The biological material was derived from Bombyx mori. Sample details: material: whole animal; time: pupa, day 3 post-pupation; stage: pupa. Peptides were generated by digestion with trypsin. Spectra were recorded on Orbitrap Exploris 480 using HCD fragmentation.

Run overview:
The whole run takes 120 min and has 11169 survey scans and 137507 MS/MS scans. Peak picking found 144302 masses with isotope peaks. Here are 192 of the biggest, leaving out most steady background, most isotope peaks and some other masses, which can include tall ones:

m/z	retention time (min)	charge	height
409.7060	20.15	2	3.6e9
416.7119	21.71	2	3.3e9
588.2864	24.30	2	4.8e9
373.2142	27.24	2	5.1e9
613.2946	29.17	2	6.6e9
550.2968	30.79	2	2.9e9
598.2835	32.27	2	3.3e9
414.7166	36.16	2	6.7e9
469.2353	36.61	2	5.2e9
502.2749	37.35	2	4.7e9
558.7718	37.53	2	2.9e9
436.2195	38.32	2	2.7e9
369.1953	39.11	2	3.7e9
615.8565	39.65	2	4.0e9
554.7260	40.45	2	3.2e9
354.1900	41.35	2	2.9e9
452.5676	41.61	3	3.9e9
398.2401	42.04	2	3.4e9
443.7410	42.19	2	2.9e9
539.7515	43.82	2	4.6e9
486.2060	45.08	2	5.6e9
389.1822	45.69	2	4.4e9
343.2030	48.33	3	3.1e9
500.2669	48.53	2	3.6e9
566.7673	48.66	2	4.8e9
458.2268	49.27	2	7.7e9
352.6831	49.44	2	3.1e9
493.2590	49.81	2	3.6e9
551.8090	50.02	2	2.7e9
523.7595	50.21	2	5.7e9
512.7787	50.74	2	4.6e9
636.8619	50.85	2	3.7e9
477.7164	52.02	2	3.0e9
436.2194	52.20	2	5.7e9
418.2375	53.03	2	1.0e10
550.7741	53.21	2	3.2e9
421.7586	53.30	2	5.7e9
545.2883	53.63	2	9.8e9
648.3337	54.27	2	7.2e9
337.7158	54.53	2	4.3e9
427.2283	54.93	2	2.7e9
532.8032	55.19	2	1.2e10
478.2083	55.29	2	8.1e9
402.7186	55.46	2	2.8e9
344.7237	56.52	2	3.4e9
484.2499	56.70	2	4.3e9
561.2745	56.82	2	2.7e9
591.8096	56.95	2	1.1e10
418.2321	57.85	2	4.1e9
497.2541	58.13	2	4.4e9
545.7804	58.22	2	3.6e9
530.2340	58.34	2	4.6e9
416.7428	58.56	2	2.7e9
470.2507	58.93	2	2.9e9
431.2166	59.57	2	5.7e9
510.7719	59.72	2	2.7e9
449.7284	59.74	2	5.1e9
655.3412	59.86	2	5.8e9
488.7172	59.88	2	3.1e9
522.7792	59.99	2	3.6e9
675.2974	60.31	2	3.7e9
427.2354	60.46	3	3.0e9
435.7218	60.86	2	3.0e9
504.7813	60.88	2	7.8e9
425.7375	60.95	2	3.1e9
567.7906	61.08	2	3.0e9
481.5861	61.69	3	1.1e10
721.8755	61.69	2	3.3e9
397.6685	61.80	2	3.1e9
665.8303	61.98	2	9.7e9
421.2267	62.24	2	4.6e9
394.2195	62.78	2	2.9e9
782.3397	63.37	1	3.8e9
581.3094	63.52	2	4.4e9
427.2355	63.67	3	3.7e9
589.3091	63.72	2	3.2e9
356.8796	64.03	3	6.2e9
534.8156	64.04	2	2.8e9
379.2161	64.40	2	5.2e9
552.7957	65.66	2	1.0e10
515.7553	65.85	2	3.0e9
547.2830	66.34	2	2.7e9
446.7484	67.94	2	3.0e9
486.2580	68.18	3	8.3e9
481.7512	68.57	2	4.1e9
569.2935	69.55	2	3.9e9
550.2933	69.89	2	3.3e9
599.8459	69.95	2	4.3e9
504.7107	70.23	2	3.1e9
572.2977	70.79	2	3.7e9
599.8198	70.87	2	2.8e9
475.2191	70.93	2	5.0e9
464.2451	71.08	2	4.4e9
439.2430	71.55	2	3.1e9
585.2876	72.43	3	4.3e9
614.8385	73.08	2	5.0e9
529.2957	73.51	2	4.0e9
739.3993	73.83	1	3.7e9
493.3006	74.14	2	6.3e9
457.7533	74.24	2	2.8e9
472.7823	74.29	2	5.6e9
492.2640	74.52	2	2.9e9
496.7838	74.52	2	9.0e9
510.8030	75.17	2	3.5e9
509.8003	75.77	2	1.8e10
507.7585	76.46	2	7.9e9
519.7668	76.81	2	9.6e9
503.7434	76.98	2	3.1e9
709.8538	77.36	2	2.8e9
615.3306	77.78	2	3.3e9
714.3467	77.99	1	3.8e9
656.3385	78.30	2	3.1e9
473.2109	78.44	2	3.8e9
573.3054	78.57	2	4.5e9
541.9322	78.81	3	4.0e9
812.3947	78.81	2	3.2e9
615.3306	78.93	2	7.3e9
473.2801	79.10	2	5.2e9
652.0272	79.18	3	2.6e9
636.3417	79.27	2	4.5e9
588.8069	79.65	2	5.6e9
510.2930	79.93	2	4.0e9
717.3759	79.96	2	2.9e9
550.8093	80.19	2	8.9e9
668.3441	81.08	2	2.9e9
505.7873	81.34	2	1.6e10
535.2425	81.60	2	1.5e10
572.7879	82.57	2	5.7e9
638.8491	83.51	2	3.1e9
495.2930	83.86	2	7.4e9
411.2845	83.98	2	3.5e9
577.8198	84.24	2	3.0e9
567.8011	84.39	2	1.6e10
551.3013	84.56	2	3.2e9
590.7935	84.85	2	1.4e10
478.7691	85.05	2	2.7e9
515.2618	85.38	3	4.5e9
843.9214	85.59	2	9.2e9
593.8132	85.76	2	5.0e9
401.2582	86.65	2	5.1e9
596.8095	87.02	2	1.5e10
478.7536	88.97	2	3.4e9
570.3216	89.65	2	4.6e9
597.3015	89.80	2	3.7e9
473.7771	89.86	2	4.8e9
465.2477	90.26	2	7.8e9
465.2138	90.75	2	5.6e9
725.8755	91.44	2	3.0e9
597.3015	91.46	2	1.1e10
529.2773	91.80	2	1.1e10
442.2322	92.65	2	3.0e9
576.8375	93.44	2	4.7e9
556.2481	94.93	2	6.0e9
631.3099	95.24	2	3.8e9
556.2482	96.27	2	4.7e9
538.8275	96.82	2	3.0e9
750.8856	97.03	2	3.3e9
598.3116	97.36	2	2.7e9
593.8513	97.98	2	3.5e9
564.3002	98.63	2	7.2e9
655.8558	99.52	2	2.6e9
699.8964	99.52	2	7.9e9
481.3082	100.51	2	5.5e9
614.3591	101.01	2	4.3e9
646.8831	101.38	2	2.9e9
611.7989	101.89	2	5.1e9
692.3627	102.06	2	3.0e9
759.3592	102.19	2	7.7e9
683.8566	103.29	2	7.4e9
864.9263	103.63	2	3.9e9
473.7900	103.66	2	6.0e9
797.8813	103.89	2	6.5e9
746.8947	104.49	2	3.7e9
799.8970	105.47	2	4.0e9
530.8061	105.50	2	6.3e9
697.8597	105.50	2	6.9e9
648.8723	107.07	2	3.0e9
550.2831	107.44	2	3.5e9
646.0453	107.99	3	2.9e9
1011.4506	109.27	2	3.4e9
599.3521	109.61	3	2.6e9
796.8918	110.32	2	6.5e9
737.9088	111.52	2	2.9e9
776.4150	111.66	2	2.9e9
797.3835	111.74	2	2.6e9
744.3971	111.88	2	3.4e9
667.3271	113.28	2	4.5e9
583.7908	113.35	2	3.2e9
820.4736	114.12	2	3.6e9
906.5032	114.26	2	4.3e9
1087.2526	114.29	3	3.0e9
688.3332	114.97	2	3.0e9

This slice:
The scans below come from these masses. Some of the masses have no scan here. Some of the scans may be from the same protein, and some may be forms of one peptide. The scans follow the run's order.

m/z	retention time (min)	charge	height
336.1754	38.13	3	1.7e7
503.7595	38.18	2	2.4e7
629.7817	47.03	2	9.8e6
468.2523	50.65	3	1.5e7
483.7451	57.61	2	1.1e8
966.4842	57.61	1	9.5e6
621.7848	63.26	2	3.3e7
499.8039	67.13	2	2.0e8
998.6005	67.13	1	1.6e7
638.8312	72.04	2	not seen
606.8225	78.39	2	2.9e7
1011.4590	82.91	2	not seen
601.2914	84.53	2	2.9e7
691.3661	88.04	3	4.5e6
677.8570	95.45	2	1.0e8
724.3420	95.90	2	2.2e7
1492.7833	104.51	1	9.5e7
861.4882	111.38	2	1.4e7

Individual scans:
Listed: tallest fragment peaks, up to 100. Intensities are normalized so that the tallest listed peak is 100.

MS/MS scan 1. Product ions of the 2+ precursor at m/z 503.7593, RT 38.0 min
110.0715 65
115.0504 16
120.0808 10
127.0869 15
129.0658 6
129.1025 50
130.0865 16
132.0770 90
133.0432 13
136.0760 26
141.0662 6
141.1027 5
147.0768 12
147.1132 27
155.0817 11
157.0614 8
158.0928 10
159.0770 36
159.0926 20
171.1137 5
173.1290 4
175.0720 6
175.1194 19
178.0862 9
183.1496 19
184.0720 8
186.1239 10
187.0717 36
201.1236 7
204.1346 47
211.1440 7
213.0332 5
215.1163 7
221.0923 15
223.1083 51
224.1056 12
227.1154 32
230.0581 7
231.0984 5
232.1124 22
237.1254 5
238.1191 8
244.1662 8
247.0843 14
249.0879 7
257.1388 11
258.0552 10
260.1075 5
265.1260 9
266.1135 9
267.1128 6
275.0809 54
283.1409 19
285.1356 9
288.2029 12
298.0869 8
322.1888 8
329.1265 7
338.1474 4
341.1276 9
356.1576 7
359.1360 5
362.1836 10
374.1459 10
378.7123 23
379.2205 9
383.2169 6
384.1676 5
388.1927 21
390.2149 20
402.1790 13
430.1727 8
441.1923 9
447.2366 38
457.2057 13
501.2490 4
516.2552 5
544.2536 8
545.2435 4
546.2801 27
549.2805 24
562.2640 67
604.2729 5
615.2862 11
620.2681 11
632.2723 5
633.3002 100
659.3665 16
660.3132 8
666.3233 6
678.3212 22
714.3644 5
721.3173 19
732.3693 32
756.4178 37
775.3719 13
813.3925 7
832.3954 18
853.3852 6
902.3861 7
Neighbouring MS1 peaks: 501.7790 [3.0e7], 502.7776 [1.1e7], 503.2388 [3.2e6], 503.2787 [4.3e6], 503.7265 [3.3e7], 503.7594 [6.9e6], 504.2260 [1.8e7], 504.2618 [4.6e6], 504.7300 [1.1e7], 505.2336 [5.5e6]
Explained peaks: 175.1194 = y1, 383.2169 = y3, 546.2801 = y4, 659.3665 = y5, 756.4178 = y6, 378.7123 = y6++, 832.3954 = b7, 158.0928 = y1-NH3, 223.1083 = a2, 110.0715 = Imm-H, 136.0760 = Imm-Y
Best hit: SYPLYHAR [0.99]

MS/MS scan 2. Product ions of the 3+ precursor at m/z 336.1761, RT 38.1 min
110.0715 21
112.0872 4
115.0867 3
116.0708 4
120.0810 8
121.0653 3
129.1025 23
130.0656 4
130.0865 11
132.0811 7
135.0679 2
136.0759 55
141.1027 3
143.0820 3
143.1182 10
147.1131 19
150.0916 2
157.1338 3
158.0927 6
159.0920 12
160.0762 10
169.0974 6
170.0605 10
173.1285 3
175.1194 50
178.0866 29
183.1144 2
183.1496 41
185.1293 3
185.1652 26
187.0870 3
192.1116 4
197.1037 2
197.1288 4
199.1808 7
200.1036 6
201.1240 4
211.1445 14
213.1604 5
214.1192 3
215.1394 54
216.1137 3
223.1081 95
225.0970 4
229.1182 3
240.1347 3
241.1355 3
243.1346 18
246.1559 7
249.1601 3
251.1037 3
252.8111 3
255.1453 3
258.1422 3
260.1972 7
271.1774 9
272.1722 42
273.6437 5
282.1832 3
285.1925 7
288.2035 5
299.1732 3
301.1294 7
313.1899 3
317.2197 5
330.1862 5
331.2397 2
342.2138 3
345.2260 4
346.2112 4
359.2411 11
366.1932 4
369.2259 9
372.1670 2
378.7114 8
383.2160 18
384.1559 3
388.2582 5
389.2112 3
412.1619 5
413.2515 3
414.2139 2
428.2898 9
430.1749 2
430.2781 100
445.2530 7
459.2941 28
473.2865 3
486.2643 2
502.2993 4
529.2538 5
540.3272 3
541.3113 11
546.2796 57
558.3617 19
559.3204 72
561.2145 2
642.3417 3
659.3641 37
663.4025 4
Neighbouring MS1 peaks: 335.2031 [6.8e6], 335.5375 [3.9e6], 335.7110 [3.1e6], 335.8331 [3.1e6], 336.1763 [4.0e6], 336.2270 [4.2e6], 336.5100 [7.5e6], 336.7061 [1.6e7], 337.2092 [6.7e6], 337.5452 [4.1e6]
Same neutral mass as scan 1, at another charge and at about the same time. The peaks in common include that scan's y1, y3, y4, y5 and y6++.
Explained peaks: 175.1194 = y1, 246.1559 = y2, 383.2160 = y3, 192.1116 = y3++, 546.2796 = y4, 273.6437 = y4++, 659.3641 = y5, 330.1862 = y5++, 378.7114 = y6++, 252.8111 = y6+++, 251.1037 = b2, 158.0927 = y1-NH3, 366.1932 = y3-NH3, 529.2538 = y4-NH3, 642.3417 = y5-NH3, 223.1081 = a2, 372.1670 = YHA internal, 414.2139 = LYH internal, 110.0715 = Imm-H, 112.0872 = Imm-R-NH3, 136.0759 = Imm-Y
Best hit: SYPLYHAR [0.99]

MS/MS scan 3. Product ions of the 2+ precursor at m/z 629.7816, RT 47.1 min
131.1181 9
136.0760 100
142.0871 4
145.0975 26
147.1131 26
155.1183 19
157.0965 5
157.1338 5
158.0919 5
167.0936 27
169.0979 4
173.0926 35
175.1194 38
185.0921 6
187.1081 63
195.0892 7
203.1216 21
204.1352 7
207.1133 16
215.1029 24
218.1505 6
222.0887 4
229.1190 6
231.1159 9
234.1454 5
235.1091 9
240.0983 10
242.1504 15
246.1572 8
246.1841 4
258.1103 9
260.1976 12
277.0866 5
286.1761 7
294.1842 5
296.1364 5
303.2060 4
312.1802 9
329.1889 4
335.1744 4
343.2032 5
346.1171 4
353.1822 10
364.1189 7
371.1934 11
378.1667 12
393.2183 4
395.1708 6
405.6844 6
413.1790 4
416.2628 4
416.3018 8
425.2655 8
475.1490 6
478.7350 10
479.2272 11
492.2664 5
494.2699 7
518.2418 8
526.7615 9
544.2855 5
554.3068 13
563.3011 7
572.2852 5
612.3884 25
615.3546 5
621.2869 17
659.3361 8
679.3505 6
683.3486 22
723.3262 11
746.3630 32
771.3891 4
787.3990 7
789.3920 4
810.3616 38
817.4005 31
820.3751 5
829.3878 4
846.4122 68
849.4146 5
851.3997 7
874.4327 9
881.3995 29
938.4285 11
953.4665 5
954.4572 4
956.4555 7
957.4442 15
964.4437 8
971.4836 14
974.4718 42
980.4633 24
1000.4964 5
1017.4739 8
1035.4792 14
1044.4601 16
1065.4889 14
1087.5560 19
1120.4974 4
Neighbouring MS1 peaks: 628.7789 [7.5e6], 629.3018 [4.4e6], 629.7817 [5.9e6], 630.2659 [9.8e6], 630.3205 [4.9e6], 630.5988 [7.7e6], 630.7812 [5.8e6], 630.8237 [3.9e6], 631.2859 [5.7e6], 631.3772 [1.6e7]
Explained peaks: 175.1194 = y1, 246.1572 = y2, 416.2628 = y4, 563.3011 = y5, 723.3262 = y6, 810.3616 = y7, 405.6844 = y7++, 881.3995 = y8, 1044.4601 = y9, 215.1029 = b2, 378.1667 = b3, 158.0919 = y1-NH3, 746.3630 = y7-CH4SO, 817.4005 = y8-CH4SO, 980.4633 = y9-CH4SO, 187.1081 = a2, 242.1504 = GIA internal, 136.0760 = Imm-Y
Best hit: DVYASC(cam)M(ox)GIAR [0.99]
Probable co-eluting peptide: TALQYEELHR (2+), giving 173.0926 = b2, 286.1761 = b3, 312.1802 = y2, 425.2655 = y3, 554.3068 = y4, 683.3486 = y5, 846.4122 = y6, 974.4718 = y7, 1087.5560 = y8

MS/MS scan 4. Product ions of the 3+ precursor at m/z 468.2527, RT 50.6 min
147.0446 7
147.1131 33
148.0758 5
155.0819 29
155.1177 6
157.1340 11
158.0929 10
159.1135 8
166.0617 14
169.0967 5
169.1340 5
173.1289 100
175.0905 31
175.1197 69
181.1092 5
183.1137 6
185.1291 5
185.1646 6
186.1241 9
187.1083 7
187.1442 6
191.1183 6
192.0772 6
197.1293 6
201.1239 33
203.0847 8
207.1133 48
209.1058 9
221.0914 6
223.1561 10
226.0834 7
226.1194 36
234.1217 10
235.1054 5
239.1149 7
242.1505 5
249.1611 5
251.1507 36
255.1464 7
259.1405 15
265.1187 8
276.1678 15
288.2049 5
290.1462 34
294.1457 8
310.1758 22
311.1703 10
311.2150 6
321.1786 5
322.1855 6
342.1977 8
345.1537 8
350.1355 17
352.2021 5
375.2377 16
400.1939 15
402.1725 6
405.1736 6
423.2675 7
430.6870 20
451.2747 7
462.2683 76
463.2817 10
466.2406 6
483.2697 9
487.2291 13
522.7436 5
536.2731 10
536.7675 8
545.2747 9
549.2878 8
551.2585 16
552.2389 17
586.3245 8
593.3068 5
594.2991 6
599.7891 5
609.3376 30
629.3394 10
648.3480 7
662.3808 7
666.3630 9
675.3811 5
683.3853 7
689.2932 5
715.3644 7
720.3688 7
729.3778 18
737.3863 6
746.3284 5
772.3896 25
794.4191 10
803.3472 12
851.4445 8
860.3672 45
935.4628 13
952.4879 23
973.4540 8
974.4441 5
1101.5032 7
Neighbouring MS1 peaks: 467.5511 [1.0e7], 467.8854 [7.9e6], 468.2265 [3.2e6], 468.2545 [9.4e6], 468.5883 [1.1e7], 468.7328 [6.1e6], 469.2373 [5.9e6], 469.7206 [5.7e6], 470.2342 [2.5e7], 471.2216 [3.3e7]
Explained peaks: 175.1197 = y1, 276.1678 = y2, 375.2377 = y3, 462.2683 = y4, 609.3376 = y5, 851.4445 = y7, 952.4879 = y8, 545.2747 = y9++, 201.1239 = b2, 666.3630 = b6, 794.4191 = b7, 158.0929 = y1-NH3, 259.1405 = y2-NH3, 720.3688 = y6-NH3, 935.4628 = y8-NH3, 536.2731 = y9-H2O++, 536.7675 = y9-NH3++, 593.3068 = y10-NH3++, 183.1137 = b2-H2O, 648.3480 = b6-H2O, 173.1289 = a2, 352.2021 = LHT internal, 466.2406 = LHTN internal
Best hit: TVLHTNQFSVTR [0.99]
Probable co-eluting peptide: MAPGALGGGHFDDR (3+), giving 203.0847 = b2, 290.1462 = y2, 405.1736 = y3, 746.3284 = y6, 803.3472 = y7, 860.3672 = y8, 973.4540 = y9

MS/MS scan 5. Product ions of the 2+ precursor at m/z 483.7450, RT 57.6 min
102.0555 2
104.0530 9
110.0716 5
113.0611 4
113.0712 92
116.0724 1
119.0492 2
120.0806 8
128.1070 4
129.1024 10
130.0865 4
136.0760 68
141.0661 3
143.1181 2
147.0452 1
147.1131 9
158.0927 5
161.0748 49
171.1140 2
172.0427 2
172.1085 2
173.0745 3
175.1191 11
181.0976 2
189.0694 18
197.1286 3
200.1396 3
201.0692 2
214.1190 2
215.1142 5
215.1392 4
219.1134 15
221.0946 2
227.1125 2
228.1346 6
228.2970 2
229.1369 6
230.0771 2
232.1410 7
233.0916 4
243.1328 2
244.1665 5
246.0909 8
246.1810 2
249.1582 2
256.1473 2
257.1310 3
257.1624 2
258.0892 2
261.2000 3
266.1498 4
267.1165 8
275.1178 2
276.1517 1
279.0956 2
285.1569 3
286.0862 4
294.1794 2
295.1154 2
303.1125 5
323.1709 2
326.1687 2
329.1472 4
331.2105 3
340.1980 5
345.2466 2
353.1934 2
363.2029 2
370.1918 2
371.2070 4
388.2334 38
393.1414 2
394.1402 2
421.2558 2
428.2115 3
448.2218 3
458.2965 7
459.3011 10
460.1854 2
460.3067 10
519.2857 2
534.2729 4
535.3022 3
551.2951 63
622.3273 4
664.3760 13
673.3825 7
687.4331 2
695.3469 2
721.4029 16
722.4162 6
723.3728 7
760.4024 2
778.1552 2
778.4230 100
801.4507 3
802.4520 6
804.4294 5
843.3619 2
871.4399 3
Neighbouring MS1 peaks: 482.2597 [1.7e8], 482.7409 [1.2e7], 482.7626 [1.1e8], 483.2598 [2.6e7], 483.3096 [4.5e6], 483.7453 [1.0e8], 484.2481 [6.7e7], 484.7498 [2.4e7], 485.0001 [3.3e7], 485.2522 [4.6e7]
Explained peaks: 175.1191 = y1, 232.1410 = y2, 331.2105 = y3, 388.2334 = y4, 551.2951 = y5, 276.1517 = y5++, 664.3760 = y6, 721.4029 = y7, 778.4230 = y8, 189.0694 = b2, 246.0909 = b3, 303.1125 = b4, 158.0927 = y1-NH3, 215.1142 = y2-NH3, 371.2070 = y4-NH3, 534.2729 = y5-NH3, 161.0748 = a2, 275.1178 = a4, 143.1181 = GL-CO internal, 171.1140 = GL internal, 214.1190 = GVG internal, 221.0946 = YG internal, 228.1346 = GGL internal, 104.0530 = Imm-M, 136.0760 = Imm-Y
Best hit: GMGGLYGVGR [0.99]

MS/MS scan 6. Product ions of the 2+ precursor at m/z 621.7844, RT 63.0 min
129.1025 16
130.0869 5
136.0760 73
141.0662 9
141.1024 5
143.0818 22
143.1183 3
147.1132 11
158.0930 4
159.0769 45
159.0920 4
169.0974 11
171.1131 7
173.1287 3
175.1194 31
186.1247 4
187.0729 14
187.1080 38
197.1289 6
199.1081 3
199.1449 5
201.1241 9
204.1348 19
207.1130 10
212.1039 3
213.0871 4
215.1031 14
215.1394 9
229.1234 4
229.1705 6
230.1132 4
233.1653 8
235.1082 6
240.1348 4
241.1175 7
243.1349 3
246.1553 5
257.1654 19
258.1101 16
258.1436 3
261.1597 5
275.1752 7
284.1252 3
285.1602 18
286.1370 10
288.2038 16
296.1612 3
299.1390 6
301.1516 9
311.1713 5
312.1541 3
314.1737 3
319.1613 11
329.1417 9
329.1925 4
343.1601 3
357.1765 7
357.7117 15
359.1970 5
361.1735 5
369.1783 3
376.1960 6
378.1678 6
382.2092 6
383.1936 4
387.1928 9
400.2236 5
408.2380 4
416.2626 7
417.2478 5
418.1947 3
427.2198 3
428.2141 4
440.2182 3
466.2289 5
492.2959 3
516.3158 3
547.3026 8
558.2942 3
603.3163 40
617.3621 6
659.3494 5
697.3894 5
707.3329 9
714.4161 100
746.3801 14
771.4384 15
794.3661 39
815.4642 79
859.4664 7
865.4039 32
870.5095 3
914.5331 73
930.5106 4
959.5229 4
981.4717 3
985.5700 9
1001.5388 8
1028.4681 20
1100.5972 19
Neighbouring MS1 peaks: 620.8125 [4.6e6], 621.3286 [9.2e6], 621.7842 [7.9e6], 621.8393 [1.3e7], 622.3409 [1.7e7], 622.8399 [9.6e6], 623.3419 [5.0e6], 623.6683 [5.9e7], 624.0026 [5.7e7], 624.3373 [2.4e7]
Relative to scan 3, the neutral mass is about 15.99 Da lighter. Shared peaks include that scan's b2, b3, y1, y2 and y4. Shifted by that mass: scan 3's y5 to 547.3026, y6 to 707.3329, y7 to 794.3661, y8 to 865.4039, y9 to 1028.4681.
Explained peaks: 175.1194 = y1, 246.1553 = y2, 416.2626 = y4, 547.3026 = y5, 707.3329 = y6, 794.3661 = y7, 865.4039 = y8, 1028.4681 = y9, 215.1031 = b2, 378.1678 = b3, 158.0930 = y1-NH3, 187.1080 = a2, 136.0760 = Imm-Y
Best hit: DVYASC(cam)MGIAR [0.99]

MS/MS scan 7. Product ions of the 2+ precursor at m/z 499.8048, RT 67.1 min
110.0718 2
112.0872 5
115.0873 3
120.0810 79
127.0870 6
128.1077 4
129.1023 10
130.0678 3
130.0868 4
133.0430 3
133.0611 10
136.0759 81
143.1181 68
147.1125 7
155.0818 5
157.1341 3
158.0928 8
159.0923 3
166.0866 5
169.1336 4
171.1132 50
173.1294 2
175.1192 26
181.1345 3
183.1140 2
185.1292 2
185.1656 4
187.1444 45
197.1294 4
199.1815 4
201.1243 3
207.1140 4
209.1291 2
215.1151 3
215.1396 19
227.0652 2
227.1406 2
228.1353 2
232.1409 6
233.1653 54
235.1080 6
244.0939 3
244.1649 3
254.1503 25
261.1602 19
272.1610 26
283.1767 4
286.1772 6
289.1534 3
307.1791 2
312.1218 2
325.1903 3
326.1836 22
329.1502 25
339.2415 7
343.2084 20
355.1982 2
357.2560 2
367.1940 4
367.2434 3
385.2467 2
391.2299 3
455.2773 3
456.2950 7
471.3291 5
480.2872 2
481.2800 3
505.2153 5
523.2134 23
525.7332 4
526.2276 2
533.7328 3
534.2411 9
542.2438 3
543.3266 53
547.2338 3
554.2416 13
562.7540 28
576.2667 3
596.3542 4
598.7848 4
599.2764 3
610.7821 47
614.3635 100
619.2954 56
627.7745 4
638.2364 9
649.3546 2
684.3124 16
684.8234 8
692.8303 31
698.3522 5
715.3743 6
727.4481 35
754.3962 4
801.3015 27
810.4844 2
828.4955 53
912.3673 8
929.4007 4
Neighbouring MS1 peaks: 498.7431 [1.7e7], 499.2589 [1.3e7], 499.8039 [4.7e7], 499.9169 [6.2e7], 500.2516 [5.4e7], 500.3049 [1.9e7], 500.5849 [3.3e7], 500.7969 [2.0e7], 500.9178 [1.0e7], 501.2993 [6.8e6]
Explained peaks: 175.1192 = y1, 343.2084 = y3, 456.2950 = y4, 543.3266 = y5, 614.3635 = y6, 727.4481 = y7, 828.4955 = y8, 171.1132 = b2, 272.1610 = b3, 385.2467 = b4, 158.0928 = y1-NH3, 326.1836 = y3-NH3, 596.3542 = y6-H2O, 810.4844 = y8-H2O, 455.2773 = y9-H2O++, 254.1503 = b3-H2O, 143.1181 = a2, 244.1649 = a3, 286.1772 = TLA internal, 112.0872 = Imm-R-NH3
Best hit: AVTLASLPAR [0.99]

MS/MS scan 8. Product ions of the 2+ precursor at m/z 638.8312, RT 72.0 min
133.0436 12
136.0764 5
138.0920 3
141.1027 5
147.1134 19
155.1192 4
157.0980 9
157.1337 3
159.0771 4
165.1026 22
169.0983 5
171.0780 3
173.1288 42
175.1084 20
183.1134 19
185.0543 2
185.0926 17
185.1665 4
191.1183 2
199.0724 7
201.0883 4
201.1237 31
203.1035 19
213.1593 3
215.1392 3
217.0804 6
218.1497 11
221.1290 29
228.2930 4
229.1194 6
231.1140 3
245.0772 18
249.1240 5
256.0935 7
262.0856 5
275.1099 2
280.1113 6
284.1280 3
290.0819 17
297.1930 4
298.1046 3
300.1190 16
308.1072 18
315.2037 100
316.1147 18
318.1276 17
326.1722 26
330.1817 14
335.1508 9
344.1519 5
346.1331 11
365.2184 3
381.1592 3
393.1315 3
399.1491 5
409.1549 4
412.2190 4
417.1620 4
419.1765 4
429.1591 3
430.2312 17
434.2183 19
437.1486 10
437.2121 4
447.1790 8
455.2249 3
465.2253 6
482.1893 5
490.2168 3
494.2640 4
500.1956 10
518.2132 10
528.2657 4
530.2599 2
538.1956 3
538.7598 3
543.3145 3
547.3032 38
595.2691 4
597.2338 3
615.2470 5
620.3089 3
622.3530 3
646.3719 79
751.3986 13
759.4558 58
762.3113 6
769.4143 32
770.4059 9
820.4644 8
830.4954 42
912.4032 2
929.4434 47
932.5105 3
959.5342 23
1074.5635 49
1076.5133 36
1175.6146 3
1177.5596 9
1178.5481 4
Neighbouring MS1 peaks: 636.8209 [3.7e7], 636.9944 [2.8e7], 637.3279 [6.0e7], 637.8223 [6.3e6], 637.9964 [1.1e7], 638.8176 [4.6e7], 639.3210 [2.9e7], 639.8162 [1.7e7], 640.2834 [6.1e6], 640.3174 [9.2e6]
Explained peaks: 335.1508 = y2, 434.2183 = y3, 547.3032 = y4, 646.3719 = y5, 759.4558 = y6, 830.4954 = y7, 959.5342 = y8, 1074.5635 = y9, 1175.6146 = y10, 203.1035 = b2, 318.1276 = b3, 447.1790 = b4, 518.2132 = b5, 185.0926 = b2-H2O, 300.1190 = b3-H2O, 429.1591 = b4-H2O, 500.1956 = b5-H2O, 175.1084 = a2, 419.1765 = a4, 490.2168 = a5, 298.1046 = DEA-H2O internal, 316.1147 = DEA internal, 417.1620 = TDEA internal, 133.0436 = Imm-C(cam)
Best hit: TTDEAIVLVC(cam)R [0.99]
Probable co-eluting peptide: VTFC(cam)EPLDPAK (2+), giving 147.1134 = y1, 201.1237 = b2, 218.1497 = y2, 315.2037 = y3, 430.2312 = y4, 543.3145 = y5, 769.4143 = y7, 929.4434 = y8, 1076.5133 = y9, 1177.5596 = y10

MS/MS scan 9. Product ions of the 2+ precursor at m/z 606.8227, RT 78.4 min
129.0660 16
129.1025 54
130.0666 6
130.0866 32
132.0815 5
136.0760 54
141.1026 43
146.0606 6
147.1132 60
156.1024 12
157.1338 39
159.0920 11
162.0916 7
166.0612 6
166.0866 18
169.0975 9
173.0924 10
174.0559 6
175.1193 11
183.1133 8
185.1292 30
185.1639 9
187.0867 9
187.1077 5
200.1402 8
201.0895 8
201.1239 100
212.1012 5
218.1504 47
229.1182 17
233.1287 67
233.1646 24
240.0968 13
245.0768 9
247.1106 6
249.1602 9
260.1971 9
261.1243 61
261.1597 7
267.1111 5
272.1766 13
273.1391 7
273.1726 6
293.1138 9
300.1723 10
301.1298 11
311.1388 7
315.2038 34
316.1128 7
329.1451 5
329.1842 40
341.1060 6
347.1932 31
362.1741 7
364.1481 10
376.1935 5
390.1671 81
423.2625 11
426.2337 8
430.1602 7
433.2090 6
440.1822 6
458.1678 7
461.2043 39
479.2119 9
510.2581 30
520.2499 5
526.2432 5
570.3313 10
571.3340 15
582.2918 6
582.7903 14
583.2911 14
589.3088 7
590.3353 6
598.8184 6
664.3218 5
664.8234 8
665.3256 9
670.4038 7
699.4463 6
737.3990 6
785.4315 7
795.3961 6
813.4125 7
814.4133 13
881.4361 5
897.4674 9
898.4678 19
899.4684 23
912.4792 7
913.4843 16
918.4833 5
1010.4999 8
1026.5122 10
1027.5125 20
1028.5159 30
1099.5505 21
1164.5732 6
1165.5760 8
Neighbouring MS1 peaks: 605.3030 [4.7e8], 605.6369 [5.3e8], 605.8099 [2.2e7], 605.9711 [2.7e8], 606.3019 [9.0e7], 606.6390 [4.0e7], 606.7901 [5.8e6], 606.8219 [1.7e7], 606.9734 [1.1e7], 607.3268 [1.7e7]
Explained peaks: 147.1132 = y1, 260.1971 = y2, 423.2625 = y3, 570.3313 = y4, 898.4678 = y7, 1027.5125 = y8, 185.1292 = b2, 129.1025 = y1-H2O, 130.0866 = y1-NH3, 881.4361 = y7-NH3, 157.1338 = a2, 136.0760 = Imm-Y, 571.3340 = y4 13C, 899.4684 = y7 13C, 1028.5159 = y8 13C
Best hit: IAENDVFYIK via the M+1 peak [0.99]

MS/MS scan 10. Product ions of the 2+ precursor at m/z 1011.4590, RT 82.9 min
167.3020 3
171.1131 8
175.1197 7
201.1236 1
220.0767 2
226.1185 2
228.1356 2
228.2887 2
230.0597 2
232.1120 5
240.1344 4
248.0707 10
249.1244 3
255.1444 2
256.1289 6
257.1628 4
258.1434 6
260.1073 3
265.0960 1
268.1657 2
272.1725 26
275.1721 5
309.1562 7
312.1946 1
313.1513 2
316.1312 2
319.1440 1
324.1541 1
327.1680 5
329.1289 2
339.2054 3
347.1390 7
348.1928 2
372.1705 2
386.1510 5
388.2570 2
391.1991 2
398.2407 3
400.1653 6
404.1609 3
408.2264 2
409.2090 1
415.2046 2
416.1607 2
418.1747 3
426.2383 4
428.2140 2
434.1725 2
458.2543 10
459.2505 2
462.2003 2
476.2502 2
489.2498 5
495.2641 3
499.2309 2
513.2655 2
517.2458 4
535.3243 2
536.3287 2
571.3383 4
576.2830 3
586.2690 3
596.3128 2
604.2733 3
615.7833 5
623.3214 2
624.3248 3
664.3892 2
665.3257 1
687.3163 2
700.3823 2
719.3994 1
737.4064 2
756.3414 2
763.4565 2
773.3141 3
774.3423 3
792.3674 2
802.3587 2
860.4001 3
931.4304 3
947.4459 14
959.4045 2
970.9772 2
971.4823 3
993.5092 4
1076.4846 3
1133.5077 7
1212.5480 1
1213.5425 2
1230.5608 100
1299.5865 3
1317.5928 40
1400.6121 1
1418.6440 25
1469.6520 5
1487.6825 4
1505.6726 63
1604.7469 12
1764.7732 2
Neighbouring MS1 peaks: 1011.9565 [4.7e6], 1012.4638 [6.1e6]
Explained peaks: 175.1197 = y1, 272.1725 = y2, 458.2543 = y3, 571.3383 = y4, 700.3823 = y5, 947.4459 = y7, 1076.4846 = y8, 1133.5077 = y9, 1230.5608 = y10, 615.7833 = y10++, 1317.5928 = y11, 1418.6440 = y12, 1505.6726 = y13, 1604.7469 = y14, 1764.7732 = y15, 171.1131 = b2, 258.1434 = b3, 418.1747 = b4, 517.2458 = b5, 604.2733 = b6, 792.3674 = b8, 255.1444 = y2-NH3, 1212.5480 = y10-H2O, 1213.5425 = y10-NH3, 1299.5865 = y11-H2O, 240.1344 = b3-H2O, 400.1653 = b4-H2O, 499.2309 = b5-H2O, 586.2690 = b6-H2O, 687.3163 = b7-H2O, 774.3423 = b8-H2O, 489.2498 = a5, 576.2830 = a6, 201.1236 = LS internal, 220.0767 = SC(cam)-CO internal, 230.0597 = SC(cam)-H2O internal, 232.1120 = C(cam)V-CO internal, 248.0707 = SC(cam) internal, 260.1073 = C(cam)V internal, 329.1289 = SC(cam)V-H2O internal, 347.1390 = SC(cam)V internal, 434.1725 = SC(cam)VS internal
Best hit: GLSC(cam)VSTSPGESC(cam)ELWPR [0.99]

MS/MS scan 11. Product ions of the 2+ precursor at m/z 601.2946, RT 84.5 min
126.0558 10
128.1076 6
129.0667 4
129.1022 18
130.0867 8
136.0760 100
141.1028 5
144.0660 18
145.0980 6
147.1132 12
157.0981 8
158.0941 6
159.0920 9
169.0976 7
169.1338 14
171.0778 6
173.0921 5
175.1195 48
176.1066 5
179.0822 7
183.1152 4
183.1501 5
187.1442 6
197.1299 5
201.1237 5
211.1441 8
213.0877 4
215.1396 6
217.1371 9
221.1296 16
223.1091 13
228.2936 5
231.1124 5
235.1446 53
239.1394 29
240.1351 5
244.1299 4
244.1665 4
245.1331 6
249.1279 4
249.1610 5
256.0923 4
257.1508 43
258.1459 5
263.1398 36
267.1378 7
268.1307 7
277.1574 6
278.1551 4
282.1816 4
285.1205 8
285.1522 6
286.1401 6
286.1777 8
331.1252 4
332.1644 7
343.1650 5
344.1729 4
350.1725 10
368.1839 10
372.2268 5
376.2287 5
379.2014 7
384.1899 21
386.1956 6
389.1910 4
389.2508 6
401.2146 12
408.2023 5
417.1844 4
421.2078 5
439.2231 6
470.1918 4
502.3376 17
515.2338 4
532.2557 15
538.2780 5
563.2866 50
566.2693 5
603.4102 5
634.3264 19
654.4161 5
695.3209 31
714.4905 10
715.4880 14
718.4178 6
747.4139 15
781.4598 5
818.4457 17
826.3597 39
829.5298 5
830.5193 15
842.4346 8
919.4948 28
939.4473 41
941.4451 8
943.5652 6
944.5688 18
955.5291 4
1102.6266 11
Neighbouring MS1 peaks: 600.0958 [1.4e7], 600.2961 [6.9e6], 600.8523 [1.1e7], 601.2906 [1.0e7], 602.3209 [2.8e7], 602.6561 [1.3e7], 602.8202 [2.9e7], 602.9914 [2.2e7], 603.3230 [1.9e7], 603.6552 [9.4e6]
Explained peaks: 175.1195 = y1, 401.2146 = y3, 532.2557 = y4, 695.3209 = y5, 826.3597 = y6, 939.4473 = y7, 263.1398 = b2, 376.2287 = b3, 158.0941 = y1-NH3, 384.1899 = y3-NH3, 515.2338 = y4-NH3, 235.1446 = a2, 136.0760 = Imm-Y
Best hit: VYLMYMPER [0.99]
Probable co-eluting peptide: VGTNDIVLTLR (2+), giving 157.0981 = b2, 258.1459 = b3, 389.2508 = y3, 502.3376 = y4, 714.4905 = y6, 943.5652 = y8

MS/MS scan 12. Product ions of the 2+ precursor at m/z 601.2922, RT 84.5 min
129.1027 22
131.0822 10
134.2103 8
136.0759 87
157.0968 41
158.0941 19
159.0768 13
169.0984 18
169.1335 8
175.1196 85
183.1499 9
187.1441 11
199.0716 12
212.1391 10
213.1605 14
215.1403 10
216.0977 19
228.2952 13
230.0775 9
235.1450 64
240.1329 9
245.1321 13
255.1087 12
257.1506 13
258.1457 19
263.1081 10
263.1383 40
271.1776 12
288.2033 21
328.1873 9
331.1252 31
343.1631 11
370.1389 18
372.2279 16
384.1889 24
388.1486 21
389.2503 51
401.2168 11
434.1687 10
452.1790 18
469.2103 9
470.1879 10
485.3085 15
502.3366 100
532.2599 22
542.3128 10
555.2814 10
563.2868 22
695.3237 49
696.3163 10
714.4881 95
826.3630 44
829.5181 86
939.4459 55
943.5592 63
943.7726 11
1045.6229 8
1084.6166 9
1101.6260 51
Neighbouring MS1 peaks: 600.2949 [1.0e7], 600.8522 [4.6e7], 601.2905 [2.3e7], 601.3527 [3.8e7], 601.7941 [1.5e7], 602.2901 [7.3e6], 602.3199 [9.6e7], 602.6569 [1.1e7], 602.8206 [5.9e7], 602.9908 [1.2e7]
The same precursor as scan 11 and at about the same time. Recurring here: that scan's b2, y1, y3, y4, y5, y6 and y7.
Explained peaks: 175.1196 = y1, 401.2168 = y3, 532.2599 = y4, 695.3237 = y5, 826.3630 = y6, 939.4459 = y7, 263.1383 = b2, 158.0941 = y1-NH3, 384.1889 = y3-NH3, 245.1321 = b2-H2O, 235.1450 = a2, 136.0759 = Imm-Y
Best hit: VYLMYMPER [0.99]
Probable co-eluting peptide: VGTNDIVLTLR (2+), giving 157.0968 = b2, 258.1457 = b3, 288.2033 = y2, 389.2503 = y3, 502.3366 = y4, 714.4881 = y6, 829.5181 = y7, 943.5592 = y8, 1101.6260 = y10

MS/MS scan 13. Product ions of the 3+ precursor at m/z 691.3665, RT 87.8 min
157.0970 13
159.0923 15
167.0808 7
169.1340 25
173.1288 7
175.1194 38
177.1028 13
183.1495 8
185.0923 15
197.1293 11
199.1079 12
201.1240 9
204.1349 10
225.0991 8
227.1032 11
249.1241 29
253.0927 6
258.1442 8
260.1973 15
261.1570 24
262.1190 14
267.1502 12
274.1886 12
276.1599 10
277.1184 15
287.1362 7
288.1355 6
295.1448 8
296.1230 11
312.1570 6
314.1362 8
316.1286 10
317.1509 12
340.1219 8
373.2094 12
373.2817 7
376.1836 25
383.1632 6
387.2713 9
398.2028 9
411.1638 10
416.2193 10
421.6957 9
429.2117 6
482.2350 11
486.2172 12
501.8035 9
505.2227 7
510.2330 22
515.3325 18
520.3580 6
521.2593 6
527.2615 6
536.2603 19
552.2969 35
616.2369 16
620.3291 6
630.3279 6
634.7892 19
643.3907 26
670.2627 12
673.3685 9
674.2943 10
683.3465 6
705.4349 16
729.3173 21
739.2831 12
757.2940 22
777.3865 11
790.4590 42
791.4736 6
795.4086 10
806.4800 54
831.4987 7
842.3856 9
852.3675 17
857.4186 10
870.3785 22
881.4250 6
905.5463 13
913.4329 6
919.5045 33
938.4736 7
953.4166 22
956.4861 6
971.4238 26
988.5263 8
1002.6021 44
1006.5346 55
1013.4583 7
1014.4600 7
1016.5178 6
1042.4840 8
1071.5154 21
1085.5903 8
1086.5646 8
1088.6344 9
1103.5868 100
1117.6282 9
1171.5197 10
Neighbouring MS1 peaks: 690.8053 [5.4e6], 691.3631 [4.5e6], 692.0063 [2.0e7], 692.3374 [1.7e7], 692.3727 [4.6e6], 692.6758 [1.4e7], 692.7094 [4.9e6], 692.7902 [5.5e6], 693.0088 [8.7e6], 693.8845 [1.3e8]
Explained peaks: none made
Best hit: none found

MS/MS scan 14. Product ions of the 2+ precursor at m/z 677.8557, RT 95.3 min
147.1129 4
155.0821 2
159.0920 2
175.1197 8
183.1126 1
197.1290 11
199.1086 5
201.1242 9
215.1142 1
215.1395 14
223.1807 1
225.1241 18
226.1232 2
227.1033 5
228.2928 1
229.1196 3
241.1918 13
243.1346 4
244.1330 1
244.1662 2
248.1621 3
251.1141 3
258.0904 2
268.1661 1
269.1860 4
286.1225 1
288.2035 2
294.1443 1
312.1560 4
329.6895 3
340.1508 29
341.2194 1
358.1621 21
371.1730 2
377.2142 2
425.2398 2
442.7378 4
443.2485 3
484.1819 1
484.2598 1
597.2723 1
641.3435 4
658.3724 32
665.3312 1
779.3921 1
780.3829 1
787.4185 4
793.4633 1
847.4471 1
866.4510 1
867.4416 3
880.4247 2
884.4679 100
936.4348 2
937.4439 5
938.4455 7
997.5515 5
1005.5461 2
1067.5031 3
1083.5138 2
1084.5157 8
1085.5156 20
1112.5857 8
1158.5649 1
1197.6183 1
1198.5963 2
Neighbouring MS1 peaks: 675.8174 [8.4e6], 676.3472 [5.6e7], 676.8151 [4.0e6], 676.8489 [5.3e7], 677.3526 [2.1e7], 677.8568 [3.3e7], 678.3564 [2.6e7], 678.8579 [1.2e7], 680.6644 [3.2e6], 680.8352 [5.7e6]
Explained peaks: 175.1197 = y1, 288.2035 = y2, 658.3724 = y5, 329.6895 = y5++, 787.4185 = y6, 884.4679 = y7, 442.7378 = y7++, 997.5515 = y8, 1112.5857 = y9, 243.1346 = b2, 358.1621 = b3, 1067.5031 = b9, 641.3435 = y5-NH3, 866.4510 = y7-H2O, 867.4416 = y7-NH3, 225.1241 = b2-H2O, 340.1508 = b3-H2O, 215.1395 = a2, 199.1086 = PE-CO internal, 201.1242 = LD-CO internal, 227.1033 = PE internal, 229.1196 = LD internal, 258.0904 = PC(cam) internal, 371.1730 = PC(cam)I internal, 484.2598 = PC(cam)II internal, 597.2723 = PEPC(cam)I internal
Best hit: ELDIPEPC(cam)IIR [0.99]

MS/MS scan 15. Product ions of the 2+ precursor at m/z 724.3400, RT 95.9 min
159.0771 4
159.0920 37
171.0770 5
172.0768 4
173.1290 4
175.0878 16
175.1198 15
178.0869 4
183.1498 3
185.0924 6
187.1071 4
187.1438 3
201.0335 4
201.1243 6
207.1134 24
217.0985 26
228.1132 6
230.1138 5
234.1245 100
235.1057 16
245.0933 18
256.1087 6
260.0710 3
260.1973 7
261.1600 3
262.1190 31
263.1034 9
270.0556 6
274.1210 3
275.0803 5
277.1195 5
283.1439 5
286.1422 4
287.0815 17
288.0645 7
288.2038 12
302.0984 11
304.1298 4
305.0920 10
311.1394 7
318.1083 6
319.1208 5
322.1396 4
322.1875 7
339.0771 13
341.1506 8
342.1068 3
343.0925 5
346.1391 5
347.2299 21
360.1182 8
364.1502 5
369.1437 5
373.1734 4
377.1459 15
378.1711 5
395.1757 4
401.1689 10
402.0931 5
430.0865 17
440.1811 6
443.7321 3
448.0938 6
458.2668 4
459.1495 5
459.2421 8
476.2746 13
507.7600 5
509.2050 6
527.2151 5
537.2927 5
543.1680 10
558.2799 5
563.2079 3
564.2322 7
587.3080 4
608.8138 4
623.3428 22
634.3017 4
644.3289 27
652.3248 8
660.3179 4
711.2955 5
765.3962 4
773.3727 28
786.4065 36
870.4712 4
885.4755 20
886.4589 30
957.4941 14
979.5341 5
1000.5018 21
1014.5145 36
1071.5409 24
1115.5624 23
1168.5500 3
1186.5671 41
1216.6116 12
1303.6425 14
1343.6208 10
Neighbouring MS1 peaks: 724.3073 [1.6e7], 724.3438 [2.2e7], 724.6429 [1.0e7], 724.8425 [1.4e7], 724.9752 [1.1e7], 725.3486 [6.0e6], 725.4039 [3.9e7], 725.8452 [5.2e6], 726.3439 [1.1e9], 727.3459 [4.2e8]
Explained peaks: 260.1973 = y2, 347.2299 = y3, 476.2746 = y4, 623.3428 = y5, 786.4065 = y6, 885.4755 = y7, 1000.5018 = y8, 1071.5409 = y9, 1186.5671 = y10, 262.1190 = b2, 377.1459 = b3, 563.2079 = b5, 458.2668 = y4-H2O, 459.2421 = y4-NH3, 1168.5500 = y10-H2O, 245.0933 = b2-NH3, 360.1182 = b3-NH3, 234.1245 = a2, 286.1422 = ADV internal, 302.0984 = DAD internal, 346.1391 = FES-H2O internal, 364.1502 = FES internal, 401.1689 = DADV internal, 440.1811 = YFE internal, 527.2151 = YFES internal
Best hit: NFDADVYFESIK [0.99]

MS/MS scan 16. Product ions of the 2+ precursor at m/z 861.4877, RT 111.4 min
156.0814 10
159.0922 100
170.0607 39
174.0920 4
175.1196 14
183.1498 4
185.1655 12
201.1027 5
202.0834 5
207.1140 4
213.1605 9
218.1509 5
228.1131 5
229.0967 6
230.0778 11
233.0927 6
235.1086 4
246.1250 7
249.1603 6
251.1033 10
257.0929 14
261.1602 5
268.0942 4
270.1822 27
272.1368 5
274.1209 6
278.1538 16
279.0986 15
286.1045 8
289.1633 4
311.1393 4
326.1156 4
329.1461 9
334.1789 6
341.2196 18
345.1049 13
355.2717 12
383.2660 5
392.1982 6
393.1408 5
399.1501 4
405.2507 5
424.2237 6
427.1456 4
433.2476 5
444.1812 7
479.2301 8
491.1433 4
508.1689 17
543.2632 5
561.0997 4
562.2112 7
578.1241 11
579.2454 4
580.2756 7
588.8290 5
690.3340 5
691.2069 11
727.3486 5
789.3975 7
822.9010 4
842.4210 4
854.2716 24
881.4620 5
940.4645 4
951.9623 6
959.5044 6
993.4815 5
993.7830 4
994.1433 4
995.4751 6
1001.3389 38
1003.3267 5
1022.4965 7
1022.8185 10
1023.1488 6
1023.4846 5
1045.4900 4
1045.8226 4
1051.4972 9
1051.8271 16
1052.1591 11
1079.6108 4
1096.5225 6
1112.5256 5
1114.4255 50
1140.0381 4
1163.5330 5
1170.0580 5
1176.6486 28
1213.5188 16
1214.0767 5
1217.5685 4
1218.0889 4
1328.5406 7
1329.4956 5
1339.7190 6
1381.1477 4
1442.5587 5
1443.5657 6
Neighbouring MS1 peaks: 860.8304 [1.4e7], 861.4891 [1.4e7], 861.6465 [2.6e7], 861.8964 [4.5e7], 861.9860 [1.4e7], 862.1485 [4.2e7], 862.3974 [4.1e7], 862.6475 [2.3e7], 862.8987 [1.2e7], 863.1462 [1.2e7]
Explained peaks: 218.1509 = y2, 1176.6486 = y12, 588.8290 = y12++, 1339.7190 = y13, 213.1605 = b2, 270.1822 = b3, 383.2660 = b4, 185.1655 = a2, 355.2717 = a4
Best hit: IVGLYPGTGMVFVAVAK [0.55]

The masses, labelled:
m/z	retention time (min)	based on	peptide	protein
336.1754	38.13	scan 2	SYPLYHAR	Cytosol aminopeptidase domain-containing protein (A0A8R2M479)
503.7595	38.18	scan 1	SYPLYHAR	Cytosol aminopeptidase domain-containing protein (A0A8R2M479)
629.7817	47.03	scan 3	DVYASC(cam)M(ox)GIAR	Cytosol aminopeptidase domain-containing protein (A0A8R2M479)
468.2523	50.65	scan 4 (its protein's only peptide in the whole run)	TVLHTNQFSVTR	Endoplasmic reticulum-Golgi intermediate compartment protein 3 (A0A8R2AP00) (rests on one peptide)
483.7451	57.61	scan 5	GMGGLYGVGR	Cytosol aminopeptidase domain-containing protein (A0A8R2M479)
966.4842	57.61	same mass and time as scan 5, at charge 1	GMGGLYGVGR	Cytosol aminopeptidase domain-containing protein (A0A8R2M479)
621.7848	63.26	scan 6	DVYASC(cam)MGIAR	Cytosol aminopeptidase domain-containing protein (A0A8R2M479)
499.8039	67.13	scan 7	AVTLASLPAR	Cytosol aminopeptidase domain-containing protein (A0A8R2M479)
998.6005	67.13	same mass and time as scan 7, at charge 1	AVTLASLPAR	Cytosol aminopeptidase domain-containing protein (A0A8R2M479)
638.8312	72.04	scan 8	TTDEAIVLVC(cam)R	Cytosol aminopeptidase domain-containing protein (A0A8R2M479)
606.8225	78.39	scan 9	IAENDVFYIK via the M+1 peak	TM7S3/TM198-like domain-containing protein (A0A8R2AKP3)
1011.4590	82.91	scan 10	GLSC(cam)VSTSPGESC(cam)ELWPR	Cytosol aminopeptidase domain-containing protein (A0A8R2M479)
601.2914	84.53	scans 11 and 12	VYLMYMPER	TM7S3/TM198-like domain-containing protein (A0A8R2AKP3)
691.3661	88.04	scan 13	unknown	-
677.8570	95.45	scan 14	ELDIPEPC(cam)IIR	Cytosol aminopeptidase domain-containing protein (A0A8R2M479)
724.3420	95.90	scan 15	NFDADVYFESIK	TM7S3/TM198-like domain-containing protein (A0A8R2AKP3)
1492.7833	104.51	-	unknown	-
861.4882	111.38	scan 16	IVGLYPGTGMVFVAVAK (uncertain)	TM7S3/TM198-like domain-containing protein (A0A8R2AKP3), if the peptide is right

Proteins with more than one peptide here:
- Scans 1, 2, 3, 5, 6, 7, 8, 10 and 14: 7 peptides of Cytosol aminopeptidase domain-containing protein (A0A8R2M479). These scans cover residues 80-107, 130-140, 143-161, 247-257 and 265-274 of its 546 residues.
- Scans 9, 11, 12 and 15: 3 peptides of TM7S3/TM198-like domain-containing protein (A0A8R2AKP3). These scans cover residues 107-116 and 189-209 of its 537 residues. Scan 16 may belong here too.